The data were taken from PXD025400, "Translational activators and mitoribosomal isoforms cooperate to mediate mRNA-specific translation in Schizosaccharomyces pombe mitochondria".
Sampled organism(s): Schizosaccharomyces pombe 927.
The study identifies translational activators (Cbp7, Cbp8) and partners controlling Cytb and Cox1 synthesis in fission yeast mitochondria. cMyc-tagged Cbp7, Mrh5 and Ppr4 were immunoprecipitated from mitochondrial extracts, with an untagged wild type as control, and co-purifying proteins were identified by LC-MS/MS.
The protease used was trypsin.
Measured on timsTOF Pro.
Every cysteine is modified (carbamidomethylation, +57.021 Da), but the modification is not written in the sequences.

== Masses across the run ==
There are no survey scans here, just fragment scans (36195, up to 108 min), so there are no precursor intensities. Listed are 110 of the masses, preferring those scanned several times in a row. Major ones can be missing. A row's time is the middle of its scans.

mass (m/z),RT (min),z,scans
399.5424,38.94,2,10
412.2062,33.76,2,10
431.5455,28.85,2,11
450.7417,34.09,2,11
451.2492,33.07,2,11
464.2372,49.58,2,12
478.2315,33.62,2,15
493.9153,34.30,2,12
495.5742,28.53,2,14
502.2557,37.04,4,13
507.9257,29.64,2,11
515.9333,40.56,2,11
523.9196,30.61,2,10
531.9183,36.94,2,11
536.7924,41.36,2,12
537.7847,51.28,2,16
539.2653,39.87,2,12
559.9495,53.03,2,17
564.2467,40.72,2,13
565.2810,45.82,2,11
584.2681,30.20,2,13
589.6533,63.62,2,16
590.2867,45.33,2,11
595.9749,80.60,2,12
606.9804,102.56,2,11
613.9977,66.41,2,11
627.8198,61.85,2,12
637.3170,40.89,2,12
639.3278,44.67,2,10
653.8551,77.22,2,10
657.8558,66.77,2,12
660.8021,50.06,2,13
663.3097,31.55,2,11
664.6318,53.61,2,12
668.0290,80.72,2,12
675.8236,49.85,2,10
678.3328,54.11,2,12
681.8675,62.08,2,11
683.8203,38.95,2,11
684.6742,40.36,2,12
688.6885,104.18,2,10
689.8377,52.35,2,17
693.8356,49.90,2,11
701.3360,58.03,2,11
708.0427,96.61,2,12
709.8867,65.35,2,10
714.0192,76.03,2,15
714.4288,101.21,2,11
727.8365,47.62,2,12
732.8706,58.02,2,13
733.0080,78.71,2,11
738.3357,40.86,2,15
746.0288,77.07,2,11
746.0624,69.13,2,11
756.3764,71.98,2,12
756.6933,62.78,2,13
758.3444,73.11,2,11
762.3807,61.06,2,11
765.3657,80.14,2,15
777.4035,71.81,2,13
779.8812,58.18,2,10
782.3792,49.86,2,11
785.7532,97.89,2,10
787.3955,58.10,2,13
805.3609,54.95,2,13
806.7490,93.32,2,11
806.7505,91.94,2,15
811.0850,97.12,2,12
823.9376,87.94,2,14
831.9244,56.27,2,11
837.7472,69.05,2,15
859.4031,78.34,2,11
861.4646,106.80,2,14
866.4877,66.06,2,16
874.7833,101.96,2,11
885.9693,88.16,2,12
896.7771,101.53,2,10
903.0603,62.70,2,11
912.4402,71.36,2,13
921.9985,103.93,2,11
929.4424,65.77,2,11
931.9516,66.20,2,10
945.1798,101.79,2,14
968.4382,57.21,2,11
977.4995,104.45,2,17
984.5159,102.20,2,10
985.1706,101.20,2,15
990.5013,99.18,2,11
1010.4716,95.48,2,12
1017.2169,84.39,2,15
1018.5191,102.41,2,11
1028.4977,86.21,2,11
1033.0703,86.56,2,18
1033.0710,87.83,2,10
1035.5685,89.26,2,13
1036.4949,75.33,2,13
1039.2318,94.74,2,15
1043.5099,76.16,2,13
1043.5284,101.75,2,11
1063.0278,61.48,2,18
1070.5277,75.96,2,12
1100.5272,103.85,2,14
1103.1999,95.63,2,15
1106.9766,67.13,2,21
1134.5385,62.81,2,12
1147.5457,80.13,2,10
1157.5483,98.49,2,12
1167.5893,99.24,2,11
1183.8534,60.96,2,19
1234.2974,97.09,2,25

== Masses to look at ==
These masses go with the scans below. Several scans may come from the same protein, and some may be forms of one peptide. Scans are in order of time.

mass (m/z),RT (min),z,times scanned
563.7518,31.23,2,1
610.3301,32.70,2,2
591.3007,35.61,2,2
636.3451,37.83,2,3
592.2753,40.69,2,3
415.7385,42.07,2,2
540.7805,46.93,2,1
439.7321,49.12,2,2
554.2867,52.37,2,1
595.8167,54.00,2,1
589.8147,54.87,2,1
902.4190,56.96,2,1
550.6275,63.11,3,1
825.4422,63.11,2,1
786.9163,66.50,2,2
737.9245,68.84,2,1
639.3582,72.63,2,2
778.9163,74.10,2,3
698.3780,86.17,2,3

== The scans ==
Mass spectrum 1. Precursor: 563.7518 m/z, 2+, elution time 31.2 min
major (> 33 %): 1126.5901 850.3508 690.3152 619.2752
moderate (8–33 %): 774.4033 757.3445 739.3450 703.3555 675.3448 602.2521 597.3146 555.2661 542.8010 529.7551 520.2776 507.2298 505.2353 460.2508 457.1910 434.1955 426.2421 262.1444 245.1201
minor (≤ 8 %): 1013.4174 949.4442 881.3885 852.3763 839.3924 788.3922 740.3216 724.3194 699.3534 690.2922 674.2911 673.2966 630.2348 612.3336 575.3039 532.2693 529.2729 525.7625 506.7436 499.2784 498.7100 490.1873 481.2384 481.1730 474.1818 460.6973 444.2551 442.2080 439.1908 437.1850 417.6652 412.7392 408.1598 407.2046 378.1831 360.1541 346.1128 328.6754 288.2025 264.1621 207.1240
Best candidate: IYCANAGDSR [60%]; LYCANAGDSR [35%]
I/L variants: identical fragment masses.
Interpreted peaks under the best match: 690.3152 y7 | 850.3508 y8 | 619.2752 y6 | 602.2521 y6-NH3 | 505.2353 y5 | 434.1955 y4 | 245.1201 y2-NH3 | 673.2966 y7-NH3 | 360.1541 y3-NH3 | 1013.4174 y9 | 437.1850 b3

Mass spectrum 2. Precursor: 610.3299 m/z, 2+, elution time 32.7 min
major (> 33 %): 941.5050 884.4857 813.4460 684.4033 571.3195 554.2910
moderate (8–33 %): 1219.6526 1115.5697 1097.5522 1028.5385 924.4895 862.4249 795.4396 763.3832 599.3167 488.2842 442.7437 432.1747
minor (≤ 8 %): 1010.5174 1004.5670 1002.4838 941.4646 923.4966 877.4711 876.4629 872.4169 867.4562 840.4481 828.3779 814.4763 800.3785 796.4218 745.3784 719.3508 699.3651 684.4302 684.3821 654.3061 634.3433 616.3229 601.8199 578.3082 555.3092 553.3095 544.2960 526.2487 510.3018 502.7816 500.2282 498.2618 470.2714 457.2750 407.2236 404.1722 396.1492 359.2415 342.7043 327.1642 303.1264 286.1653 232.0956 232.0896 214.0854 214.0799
Best candidate: SQKLETSDALK [90%]
Interpreted peaks: 1219.6526 prec | 763.3832 y7 | 601.8199 prec-NH3^2 | 876.4629 y8 | 502.7816 y9^2 | 1004.5670 y9 | 457.2750 b4 | 634.3433 y6 | 327.1642 b3-NH3 | 616.3229 y6-H2O | 745.3784 y7-H2O | 872.4169 b8-NH3

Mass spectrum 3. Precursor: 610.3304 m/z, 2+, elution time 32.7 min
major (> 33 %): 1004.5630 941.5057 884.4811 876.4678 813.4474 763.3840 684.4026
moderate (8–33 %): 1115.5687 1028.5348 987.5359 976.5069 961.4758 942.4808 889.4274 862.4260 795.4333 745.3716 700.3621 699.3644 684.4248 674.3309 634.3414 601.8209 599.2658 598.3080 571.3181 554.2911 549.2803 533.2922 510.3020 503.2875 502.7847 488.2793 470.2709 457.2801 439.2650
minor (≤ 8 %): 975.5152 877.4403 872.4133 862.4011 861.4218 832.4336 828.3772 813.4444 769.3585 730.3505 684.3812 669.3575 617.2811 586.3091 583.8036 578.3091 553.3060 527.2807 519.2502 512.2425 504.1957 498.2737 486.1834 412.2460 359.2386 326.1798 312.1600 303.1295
The same precursor as scan 2 and at about the same time. Recurring here: that scan's b4, y6, y7, y8, y9 and y9^2.
Best candidate: SQKLETSDALK [99%]
Interpreted peaks: 876.4678 y8 | 763.3840 y7 | 1004.5630 y9 | 533.2922 y5 | 634.3414 y6 | 457.2801 b4 | 745.3716 y7-H2O | 502.7847 y9^2 | 987.5359 y9-NH3 | 889.4274 b8 | 601.8209 prec-NH3^2 | 439.2650 b4-H2O | 669.3575 b6-H2O | 326.1798 b3-H2O

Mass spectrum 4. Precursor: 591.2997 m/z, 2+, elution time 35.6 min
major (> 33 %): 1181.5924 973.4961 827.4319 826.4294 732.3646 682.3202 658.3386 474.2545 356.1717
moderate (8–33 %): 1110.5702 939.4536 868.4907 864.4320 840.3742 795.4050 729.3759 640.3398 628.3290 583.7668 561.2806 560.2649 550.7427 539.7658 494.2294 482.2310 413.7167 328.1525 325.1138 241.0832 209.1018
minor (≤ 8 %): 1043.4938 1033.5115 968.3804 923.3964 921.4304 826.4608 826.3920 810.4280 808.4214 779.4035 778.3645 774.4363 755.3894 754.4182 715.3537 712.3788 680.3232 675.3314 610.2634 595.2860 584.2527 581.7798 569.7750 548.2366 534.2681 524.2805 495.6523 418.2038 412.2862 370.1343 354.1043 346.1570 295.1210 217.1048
Best candidate: AHFPAPSPETK [99%]
Interpreted peaks: 658.3386 y6 | 356.1717 b3 | 474.2545 y4 | 826.4294 y8 | 973.4961 y9 | 1181.5924 prec | 729.3759 y7 | 209.1018 b2 | 413.7167 y8^2 | 561.2806 y5 | 808.4214 y8-H2O

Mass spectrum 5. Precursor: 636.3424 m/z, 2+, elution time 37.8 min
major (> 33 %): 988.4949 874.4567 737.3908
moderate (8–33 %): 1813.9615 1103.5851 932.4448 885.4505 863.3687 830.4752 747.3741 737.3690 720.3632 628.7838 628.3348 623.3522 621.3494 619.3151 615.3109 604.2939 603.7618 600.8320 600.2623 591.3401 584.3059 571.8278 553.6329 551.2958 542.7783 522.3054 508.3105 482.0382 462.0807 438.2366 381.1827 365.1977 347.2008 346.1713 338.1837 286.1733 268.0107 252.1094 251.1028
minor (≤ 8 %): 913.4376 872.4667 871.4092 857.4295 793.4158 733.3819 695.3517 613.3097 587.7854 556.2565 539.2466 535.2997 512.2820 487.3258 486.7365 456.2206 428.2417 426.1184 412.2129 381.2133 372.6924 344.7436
Best candidate: AVLNHNTAIYR [99%]
Interpreted peaks: 874.4567 y7 | 988.4949 y8 | 737.3908 y6 | 623.3522 y5 | 720.3632 y6-NH3 | 542.7783 y9-NH3^2 | 252.1094 int(NH) | 551.2958 y9^2 | 600.8320 y10^2 | 338.1837 y2 | 365.1977 int(LNH) | 522.3054 y4 | 857.4295 y7-NH3 | 535.2997 b5 | 381.2133 b4-NH3

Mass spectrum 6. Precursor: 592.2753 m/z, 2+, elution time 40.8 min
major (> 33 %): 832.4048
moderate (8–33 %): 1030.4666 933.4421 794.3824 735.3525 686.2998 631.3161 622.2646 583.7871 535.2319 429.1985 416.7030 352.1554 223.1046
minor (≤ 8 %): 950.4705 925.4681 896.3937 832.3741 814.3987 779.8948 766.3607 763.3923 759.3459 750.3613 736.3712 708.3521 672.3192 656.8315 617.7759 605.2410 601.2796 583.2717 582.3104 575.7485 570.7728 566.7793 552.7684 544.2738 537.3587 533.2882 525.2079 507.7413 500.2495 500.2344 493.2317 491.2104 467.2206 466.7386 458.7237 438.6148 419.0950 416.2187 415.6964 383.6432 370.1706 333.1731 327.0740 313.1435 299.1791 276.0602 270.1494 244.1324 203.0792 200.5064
Best candidate: SYTPLSSDADK [99%]
Interpreted peaks: 832.4048 y8 | 622.2646 y6 | 735.3525 y7 | 223.1046 a2 | 352.1554 b3 | 416.7030 y8^2 | 535.2319 y5 | 933.4421 y9 | 631.3161 b6-H2O | 500.2344 int(PLSSD) | 458.7237 y9-NH3^2 | 583.2717 prec-H2O^2 | 814.3987 y8-H2O | 467.2206 y9^2 | 244.1324 y2-H2O | 333.1731 y3 | 544.2738 b5-H2O | 605.2410 y6-NH3

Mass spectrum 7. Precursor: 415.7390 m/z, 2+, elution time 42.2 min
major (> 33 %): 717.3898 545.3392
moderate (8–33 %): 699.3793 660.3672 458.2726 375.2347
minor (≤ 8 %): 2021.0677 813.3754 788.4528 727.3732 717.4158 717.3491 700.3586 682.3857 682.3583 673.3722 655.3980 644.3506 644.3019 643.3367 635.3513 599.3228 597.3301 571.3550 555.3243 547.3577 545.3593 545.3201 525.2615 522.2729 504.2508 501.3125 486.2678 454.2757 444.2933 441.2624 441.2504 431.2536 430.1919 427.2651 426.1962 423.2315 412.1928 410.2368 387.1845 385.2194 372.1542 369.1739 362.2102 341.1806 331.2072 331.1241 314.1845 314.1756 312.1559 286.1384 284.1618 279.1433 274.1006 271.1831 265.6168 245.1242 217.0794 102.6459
Best candidate: IGDTIGVR [99%]
Interpreted peaks: 717.3898 y7 | 545.3392 y5 | 660.3672 y6 | 699.3793 y7-H2O | 444.2933 y4 | 331.2072 y3 | 314.1845 y3-NH3 | 286.1384 b3 | 643.3367 y6-NH3 | 274.1006 int(GDT) | 700.3586 y7-NH3 | 369.1739 b4-H2O | 427.2651 y4-NH3 | 217.0794 int(DT) | 387.1845 b4

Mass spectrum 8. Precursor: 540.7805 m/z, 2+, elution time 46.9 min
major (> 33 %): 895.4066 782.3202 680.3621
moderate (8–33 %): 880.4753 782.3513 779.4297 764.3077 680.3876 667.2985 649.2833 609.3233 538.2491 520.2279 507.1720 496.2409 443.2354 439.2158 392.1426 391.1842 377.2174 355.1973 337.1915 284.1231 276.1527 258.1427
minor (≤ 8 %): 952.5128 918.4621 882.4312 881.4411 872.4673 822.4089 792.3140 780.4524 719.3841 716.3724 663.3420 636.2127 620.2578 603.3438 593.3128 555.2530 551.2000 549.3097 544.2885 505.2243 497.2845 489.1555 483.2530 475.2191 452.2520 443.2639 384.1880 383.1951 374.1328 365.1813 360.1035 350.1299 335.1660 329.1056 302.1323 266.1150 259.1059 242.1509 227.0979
Best candidate: EATVALGYEK [99%]
Interpreted peaks: 680.3621 y6 | 496.2409 y4 | 609.3233 y5 | 276.1527 y2 | 779.4297 y7 | 880.4753 y8 | 439.2158 y3 | 284.1231 b3-H2O | 258.1427 y2-H2O | 242.1509 int(ALG) | 383.1951 b4-H2O | 663.3420 y6-NH3 | 302.1323 b3

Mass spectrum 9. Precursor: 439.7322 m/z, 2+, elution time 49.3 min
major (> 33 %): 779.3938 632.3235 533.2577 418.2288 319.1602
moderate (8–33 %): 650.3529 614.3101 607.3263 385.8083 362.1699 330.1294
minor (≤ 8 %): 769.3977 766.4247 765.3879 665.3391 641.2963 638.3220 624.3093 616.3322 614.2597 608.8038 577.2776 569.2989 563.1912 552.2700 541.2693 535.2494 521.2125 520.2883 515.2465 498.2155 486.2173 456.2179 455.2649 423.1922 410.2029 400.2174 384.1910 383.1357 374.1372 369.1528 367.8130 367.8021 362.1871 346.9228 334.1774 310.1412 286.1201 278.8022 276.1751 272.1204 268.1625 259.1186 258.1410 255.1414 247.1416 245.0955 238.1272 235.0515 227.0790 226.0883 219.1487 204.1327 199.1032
Best candidate: VFVDVDGK [99%]
Interpreted peaks: 632.3235 y6 | 533.2577 y5 | 779.3938 y7 | 319.1602 y3 | 418.2288 y4 | 362.1699 int(FVD) | 330.1294 int(DVD) | 614.3101 y6-H2O | 247.1416 b2 | 204.1327 y2 | 219.1487 a2 | 515.2465 y5-H2O | 400.2174 y4-H2O

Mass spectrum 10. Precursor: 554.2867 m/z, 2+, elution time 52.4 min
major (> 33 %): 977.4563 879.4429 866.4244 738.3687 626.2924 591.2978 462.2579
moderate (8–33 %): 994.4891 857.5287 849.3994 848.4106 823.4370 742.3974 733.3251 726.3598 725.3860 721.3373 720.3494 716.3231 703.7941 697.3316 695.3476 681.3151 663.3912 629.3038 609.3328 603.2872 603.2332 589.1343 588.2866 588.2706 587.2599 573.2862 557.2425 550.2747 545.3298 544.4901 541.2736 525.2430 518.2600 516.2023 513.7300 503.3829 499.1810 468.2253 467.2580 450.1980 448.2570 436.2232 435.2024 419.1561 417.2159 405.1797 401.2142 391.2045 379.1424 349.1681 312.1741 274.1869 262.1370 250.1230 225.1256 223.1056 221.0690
Best candidate: IQQFELSDK [99%]
Interpreted peaks: 866.4244 y7 | 738.3687 y6 | 977.4563 y8-NH3 | 591.2978 y5 | 462.2579 y4 | 349.1681 y3 | 849.3994 y7-NH3 | 994.4891 y8 | 720.3494 y6-H2O | 518.2600 int(QFEL) | 262.1370 y2 | 405.1797 int(QFE) | 573.2862 y5-H2O | 721.3373 y6-NH3 | 629.3038 b5-NH3 | 848.4106 y7-H2O | 225.1256 b2-NH3

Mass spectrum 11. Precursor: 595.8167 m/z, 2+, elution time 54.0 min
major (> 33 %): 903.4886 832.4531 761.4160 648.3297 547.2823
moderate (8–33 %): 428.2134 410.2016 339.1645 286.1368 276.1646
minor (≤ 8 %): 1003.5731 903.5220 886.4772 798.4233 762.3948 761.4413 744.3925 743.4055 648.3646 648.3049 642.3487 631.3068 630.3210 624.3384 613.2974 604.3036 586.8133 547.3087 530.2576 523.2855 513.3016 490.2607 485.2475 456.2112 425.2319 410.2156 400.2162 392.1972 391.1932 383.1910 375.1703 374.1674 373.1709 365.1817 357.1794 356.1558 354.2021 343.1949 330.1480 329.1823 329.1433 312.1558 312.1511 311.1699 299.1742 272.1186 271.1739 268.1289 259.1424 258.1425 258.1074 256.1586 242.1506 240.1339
Best candidate: ETKIQTVDTR [25%]
Interpreted peaks: 832.4531 y7 | 276.1646 y2 | 490.2607 y4 | 374.1674 y3-NH3 | 391.1932 y3 | 259.1424 y2-NH3 | 586.8133 prec-H2O^2

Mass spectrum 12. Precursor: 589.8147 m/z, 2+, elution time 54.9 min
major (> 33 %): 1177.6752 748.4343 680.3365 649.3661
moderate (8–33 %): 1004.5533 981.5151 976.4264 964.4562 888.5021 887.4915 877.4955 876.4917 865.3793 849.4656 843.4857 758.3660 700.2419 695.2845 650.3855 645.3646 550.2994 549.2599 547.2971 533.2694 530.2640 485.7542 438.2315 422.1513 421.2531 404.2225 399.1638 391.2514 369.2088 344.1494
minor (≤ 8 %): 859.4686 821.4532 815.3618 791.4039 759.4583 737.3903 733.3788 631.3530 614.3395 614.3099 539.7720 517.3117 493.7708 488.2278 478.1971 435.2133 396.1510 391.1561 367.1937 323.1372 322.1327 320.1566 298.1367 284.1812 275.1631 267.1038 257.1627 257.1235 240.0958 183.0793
Best candidate: SSQQVVEFVR [99%]
Interpreted peaks: 649.3661 y5 | 748.4343 y6 | 550.2994 y4 | 877.4955 y7 13C | 876.4917 y7 | 533.2694 y4-NH3 | 421.2531 y3 | 1004.5533 y8 | 758.3660 b7 | 859.4686 y7-NH3 | 631.3530 y5-H2O | 493.7708 y8-H2O^2 | 257.1627 y2-NH3
Probably co-isolated: YEELQITAGR (2+, m/z 590.30): 404.2225 y4 | 517.3117 y5 | 645.3646 y6 | 887.4915 y8

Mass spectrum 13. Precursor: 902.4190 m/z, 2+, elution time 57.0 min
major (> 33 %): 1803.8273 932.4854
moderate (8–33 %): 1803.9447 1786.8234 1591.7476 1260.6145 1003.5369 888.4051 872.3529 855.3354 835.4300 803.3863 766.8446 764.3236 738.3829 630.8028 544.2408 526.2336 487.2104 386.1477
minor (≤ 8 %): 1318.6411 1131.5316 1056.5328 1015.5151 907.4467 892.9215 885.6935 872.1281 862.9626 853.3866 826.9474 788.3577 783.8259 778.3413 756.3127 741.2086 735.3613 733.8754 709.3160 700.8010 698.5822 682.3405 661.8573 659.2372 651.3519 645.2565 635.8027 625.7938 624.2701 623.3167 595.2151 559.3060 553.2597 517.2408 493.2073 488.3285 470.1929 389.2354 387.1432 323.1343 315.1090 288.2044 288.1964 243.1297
Best candidate: VNSGEGPCAPPSYAELR [99%]
Interpreted peaks: 932.4854 y8 | 855.3354 b9-NH3 | 487.2104 b5 | 1260.6145 y11 | 872.3529 b9 | 630.8028 y11^2 | 835.4300 y7 | 544.2408 b6 | 1003.5369 y9 | 738.3829 y6 | 526.2336 b6-H2O | 470.1929 b5-NH3 | 624.2701 b7-NH3 | 651.3519 y5 | 288.2044 y2

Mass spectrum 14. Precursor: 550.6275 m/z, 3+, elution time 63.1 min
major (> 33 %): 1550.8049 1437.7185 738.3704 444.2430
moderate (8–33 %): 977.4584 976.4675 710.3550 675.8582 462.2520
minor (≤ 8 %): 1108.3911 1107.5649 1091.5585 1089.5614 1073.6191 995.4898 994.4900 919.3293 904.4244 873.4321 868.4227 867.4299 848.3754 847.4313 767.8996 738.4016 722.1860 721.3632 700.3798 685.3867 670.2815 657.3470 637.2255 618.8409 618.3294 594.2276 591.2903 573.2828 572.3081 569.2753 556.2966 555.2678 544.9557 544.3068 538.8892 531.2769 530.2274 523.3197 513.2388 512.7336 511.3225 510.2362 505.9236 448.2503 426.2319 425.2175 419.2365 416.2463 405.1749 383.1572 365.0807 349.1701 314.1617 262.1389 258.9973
Compared with scan 10, this peptide measures about 542.30 Da heavier. Recurring here: scan 10's y2, y3, y4, y5, y6 and y8.
Best candidate: VLSDKIQQFELSDK [99%]
Interpreted peaks: 1437.7185 y12 | 1550.8049 y13 | 444.2430 y4-H2O | 738.3704 y6 | 462.2520 y4 | 710.3550 y12-H2O^2 | 675.8582 y11^2 | 977.4584 y8-NH3 | 976.4675 y8-H2O | 591.2903 y5 | 618.3294 y10^2 | 405.1749 int(QFE) | 448.2503 b8-NH3^2 | 349.1701 y3 | 1107.5649 y9 | 994.4900 y8 | 573.2828 y5-H2O | 262.1389 y2 | 544.9557 prec-NH3^3 | 1089.5614 y9-H2O

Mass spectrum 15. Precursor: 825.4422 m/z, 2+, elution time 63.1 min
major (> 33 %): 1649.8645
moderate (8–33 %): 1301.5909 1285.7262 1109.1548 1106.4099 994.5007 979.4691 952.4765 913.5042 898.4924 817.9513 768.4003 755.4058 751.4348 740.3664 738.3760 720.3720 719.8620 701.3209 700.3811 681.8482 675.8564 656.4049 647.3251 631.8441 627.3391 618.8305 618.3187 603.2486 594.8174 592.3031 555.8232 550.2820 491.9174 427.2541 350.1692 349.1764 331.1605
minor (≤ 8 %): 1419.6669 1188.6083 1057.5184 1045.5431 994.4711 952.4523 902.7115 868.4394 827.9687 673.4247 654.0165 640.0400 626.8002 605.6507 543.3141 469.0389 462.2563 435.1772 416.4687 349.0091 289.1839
Same neutral mass as scan 14, in a different charge state and at about the same time. The peaks in common include that scan's y3, y4, y6, y8 and y11^2.
Best candidate: VLSDKIQQFELSDK [90%]
Interpreted peaks: 594.8174 b10^2 | 656.4049 b6 | 675.8564 y11^2 | 349.1764 y3 | 331.1605 y3-H2O | 738.3760 y6 | 994.4711 y8 | 543.3141 b5 | 462.2563 y4 | 1188.6083 b10

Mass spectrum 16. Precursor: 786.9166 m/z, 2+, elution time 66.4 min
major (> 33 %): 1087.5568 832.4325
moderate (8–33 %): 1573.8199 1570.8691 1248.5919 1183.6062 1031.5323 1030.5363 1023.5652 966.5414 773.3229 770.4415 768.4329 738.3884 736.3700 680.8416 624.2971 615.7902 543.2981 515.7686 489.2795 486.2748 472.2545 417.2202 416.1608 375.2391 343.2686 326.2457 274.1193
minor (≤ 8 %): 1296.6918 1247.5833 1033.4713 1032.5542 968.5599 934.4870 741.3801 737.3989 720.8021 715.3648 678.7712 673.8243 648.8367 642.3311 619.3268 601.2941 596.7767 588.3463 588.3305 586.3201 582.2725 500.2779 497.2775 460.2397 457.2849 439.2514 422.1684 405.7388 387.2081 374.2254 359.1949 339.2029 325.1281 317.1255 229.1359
Best candidate: VLICGPTPM(+15.99)VNSLR [99%]
Interpreted peaks: 1087.5568 y10 | 832.4325 y7 | 624.2971 y11^2 | 1023.5652 y10-CH4SO | 680.8416 y12^2 | 768.4329 y7-CH4SO | 1030.5363 y9 | 543.2981 b5 | 486.2748 b4 | 966.5414 y9-CH4SO | 416.1608 int(CGPT) | 615.7902 y11-NH3^2 | 375.2391 y3 | 326.2457 b3 | 472.2545 y4-NH3 | 515.7686 y9^2 | 489.2795 y4 | 648.8367 y12-CH4SO^2 | 588.3463 y5 | 387.2081 int(LIC) | 1247.5833 y11

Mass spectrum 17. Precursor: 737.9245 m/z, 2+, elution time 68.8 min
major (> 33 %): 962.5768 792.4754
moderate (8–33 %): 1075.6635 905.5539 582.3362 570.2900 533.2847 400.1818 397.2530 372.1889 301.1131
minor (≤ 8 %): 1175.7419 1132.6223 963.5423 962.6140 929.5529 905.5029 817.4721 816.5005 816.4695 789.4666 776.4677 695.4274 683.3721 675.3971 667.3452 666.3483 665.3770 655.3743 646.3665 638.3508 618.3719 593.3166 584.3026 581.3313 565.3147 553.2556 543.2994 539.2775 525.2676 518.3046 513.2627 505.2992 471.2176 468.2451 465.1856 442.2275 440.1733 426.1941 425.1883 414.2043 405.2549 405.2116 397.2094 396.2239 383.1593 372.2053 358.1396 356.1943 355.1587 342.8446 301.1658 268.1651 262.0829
Best candidate: ANDVLGLPIGQHLK [99%]
Interpreted peaks: 792.4754 y7 | 962.5768 y9 | 1075.6635 y10 | 301.1131 b3 | 582.3362 y5 | 400.1818 b4 | 570.2900 b6 | 905.5539 y8 | 372.1889 a4 | 397.2530 y3 | 533.2847 int(PIGQH) | 646.3665 int(PIGQHL) | 553.2556 b6-NH3 | 655.3743 a7 | 683.3721 b7 | 513.2627 b5 | 442.2275 int(NDVL) | 695.4274 y6 | 565.3147 y5-NH3 | 666.3483 b7-NH3 | 396.2239 int(PIGQ) | 383.1593 b4-NH3 | 268.1651 int(GLP)

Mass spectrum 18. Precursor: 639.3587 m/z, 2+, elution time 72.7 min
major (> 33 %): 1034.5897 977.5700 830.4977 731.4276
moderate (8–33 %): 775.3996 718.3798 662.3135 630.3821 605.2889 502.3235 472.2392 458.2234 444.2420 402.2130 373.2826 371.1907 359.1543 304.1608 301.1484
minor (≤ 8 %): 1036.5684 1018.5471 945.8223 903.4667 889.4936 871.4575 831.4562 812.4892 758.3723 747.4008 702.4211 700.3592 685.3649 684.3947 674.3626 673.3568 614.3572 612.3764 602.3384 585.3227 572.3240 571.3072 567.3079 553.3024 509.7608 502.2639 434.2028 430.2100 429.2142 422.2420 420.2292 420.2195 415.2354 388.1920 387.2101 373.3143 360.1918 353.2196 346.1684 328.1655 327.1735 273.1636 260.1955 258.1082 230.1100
Best candidate: GSVGFVTQELIK [99%]
Interpreted peaks: 731.4276 y6 | 830.4977 y7 | 1034.5897 y9 | 977.5700 y8 | 359.1543 int(TQE) | 472.2392 int(TQEL) | 301.1484 b4 | 630.3821 y5 | 502.3235 y4 | 458.2234 int(VTQE) | 371.1907 int(QEL) | 373.2826 y3 | 430.2100 b5-H2O | 812.4892 y7-H2O | 260.1955 y2 | 758.3723 b8-H2O | 602.3384 y11-NH3^2 | 612.3764 y5-H2O | 258.1082 int(QE)

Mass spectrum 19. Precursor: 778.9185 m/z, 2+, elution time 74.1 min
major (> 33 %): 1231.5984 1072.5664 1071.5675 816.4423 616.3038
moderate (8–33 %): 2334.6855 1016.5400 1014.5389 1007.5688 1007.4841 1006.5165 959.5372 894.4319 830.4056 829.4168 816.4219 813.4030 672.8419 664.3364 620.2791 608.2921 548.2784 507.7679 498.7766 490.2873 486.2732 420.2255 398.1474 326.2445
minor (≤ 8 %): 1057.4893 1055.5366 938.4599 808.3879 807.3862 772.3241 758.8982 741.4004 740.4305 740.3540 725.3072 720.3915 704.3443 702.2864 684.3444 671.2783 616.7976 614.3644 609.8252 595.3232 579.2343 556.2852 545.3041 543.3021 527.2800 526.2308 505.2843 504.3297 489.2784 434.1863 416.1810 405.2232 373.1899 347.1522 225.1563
Compared with scan 16, the neutral mass is about 16.00 Da lighter. Shared peaks include that scan's b3, b4, b5 and y4. Shifted by that mass, divided by the ion's charge: scan 16's y7 to 816.4423, y9 to 1014.5389, y9^2 to 507.7679, y10 to 1071.5675, y11 to 1231.5984.
Best candidate: VLICGPTPMVNSLR [90%]
Interpreted peaks: 816.4423 y7 | 1231.5984 y11 | 1071.5675 y10 | 616.3038 y11^2 | 1014.5389 y9 | 326.2445 b3 | 672.8419 y12^2 | 486.2732 b4 | 664.3364 y12-NH3^2 | 507.7679 y9^2 | 498.7766 y9-H2O^2 | 527.2800 y10-H2O^2 | 720.3915 y13-H2O^2 | 543.3021 b5 | 489.2784 y4 | 741.4004 b7

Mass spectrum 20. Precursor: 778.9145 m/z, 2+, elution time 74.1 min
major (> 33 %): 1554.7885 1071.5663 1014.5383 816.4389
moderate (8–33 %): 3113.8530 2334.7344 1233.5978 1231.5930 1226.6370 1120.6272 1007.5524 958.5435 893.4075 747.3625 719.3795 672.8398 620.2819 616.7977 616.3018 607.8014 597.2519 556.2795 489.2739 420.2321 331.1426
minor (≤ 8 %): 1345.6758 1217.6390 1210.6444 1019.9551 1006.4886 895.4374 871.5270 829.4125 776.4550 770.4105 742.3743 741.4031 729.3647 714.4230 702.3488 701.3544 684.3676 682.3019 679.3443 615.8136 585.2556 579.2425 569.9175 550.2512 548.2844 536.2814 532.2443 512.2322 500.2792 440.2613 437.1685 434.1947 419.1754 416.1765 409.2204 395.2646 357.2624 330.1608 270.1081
Same precursor as scan 19 and at about the same time. Recurring here: that scan's b7, y4, y7, y9, y10, y11, y11^2 and y12^2.
Best candidate: VLICGPTPMVNSLR [99%]
Interpreted peaks: 1071.5663 y10 | 1014.5383 y9 | 816.4389 y7 | 616.7977 y11^2 13C | 672.8398 y12^2 | 1231.5930 y11 | 489.2739 y4 | 616.3018 y11^2 | 719.3795 y6 | 331.1426 int(ICG) | 702.3488 y6-NH3 | 770.4105 prec-NH3^2 | 741.4031 b7 | 536.2814 y10^2

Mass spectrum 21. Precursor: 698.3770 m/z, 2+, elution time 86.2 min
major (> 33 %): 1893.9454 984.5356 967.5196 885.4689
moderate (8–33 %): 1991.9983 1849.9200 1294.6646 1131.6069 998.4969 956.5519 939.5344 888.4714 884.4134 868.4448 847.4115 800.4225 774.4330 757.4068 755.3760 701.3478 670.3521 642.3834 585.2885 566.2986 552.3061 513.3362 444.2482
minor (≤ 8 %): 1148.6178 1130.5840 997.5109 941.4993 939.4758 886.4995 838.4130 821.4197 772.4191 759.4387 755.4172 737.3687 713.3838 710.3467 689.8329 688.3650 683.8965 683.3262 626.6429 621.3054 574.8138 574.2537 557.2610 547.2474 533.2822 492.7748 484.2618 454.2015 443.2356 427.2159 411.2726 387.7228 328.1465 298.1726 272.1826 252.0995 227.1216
Best candidate: AISKLEDQVFVF [99%]
Interpreted peaks: 984.5356 b9 | 885.4689 b8 | 967.5196 b9-NH3 | 1131.6069 b10 | 757.4068 b7 | 642.3834 b6 | 868.4448 b8-NH3 | 513.3362 b5 | 566.2986 b10^2 | 443.2356 b8^2 | 492.7748 b9^2 | 484.2618 b9-NH3^2

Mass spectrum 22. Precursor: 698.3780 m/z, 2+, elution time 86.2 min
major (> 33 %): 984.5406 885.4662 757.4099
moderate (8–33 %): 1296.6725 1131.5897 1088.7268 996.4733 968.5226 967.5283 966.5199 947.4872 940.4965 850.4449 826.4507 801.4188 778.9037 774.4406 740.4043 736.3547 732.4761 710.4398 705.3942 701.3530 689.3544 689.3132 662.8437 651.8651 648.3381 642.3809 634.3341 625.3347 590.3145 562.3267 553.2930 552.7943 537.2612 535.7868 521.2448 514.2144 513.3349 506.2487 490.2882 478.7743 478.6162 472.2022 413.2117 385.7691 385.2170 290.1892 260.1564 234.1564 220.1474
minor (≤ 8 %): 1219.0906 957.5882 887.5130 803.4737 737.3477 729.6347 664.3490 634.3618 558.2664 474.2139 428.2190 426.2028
The same precursor as scan 21 and at about the same time. Shared peaks include scan 21's b5, b6, b7, b8, b9 and b10.
Best candidate: AISKLEDQVFVF [99%]
Interpreted peaks: 885.4662 b8 | 984.5406 b9 | 757.4099 b7 | 642.3809 b6 | 472.2022 int(EDQV) | 1131.5897 b10 | 736.3547 y6-H2O | 967.5283 b9-NH3 | 966.5199 b9-H2O | 513.3349 b5 | 737.3477 y6-NH3

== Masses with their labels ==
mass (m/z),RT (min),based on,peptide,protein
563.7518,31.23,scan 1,IYCANAGDSR (I or L uncertain),ptc2 (or a close relative)
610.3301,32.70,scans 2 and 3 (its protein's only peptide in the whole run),SQKLETSDALK,SPBC13E7.07 (rests on one peptide)
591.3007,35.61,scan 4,AHFPAPSPETK,cbr1
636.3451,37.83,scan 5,AVLNHNTAIYR,cbr1
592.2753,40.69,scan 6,SYTPLSSDADK,cbr1
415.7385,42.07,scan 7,IGDTIGVR,cbr1
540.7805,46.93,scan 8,EATVALGYEK,cbr1
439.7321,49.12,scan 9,VFVDVDGK,cbr1
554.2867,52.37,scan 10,IQQFELSDK,cbr1
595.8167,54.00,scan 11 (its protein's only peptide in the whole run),ETKIQTVDTR (only a guess),"sua5, if the peptide is right (rests on one peptide)"
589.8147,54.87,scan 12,SSQQVVEFVR,ptc2
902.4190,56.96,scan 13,VNSGEGPCAPPSYAELR,ptc2
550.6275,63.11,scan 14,VLSDKIQQFELSDK,cbr1
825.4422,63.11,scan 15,VLSDKIQQFELSDK,cbr1
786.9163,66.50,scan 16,VLICGPTPM(+15.99)VNSLR,cbr1
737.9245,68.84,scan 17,ANDVLGLPIGQHLK,cbr1
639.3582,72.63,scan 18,GSVGFVTQELIK,cbr1
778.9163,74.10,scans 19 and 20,VLICGPTPMVNSLR,cbr1
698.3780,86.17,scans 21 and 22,AISKLEDQVFVF,cbr1

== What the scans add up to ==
- Scans 1, 12 and 13: 3 peptides of Protein phosphatase 2C homolog 2 (ptc2, Q09172). These scans cover residues 134-143, 240-249 and 308-324 of its 370 residues. 1 of the peptides could also come from a close relative.
- Scans 4, 5, 6, 7, 8, 9, 10, 14, 15, 16, 17, 18, 19, 20, 21 and 22: 12 peptides of NADH-cytochrome b5 reductase 1 (cbr1, O74557). These scans cover residues 56-80, 86-107, 112-122, 146-153, 241-287 and 290-301 of its 301 residues.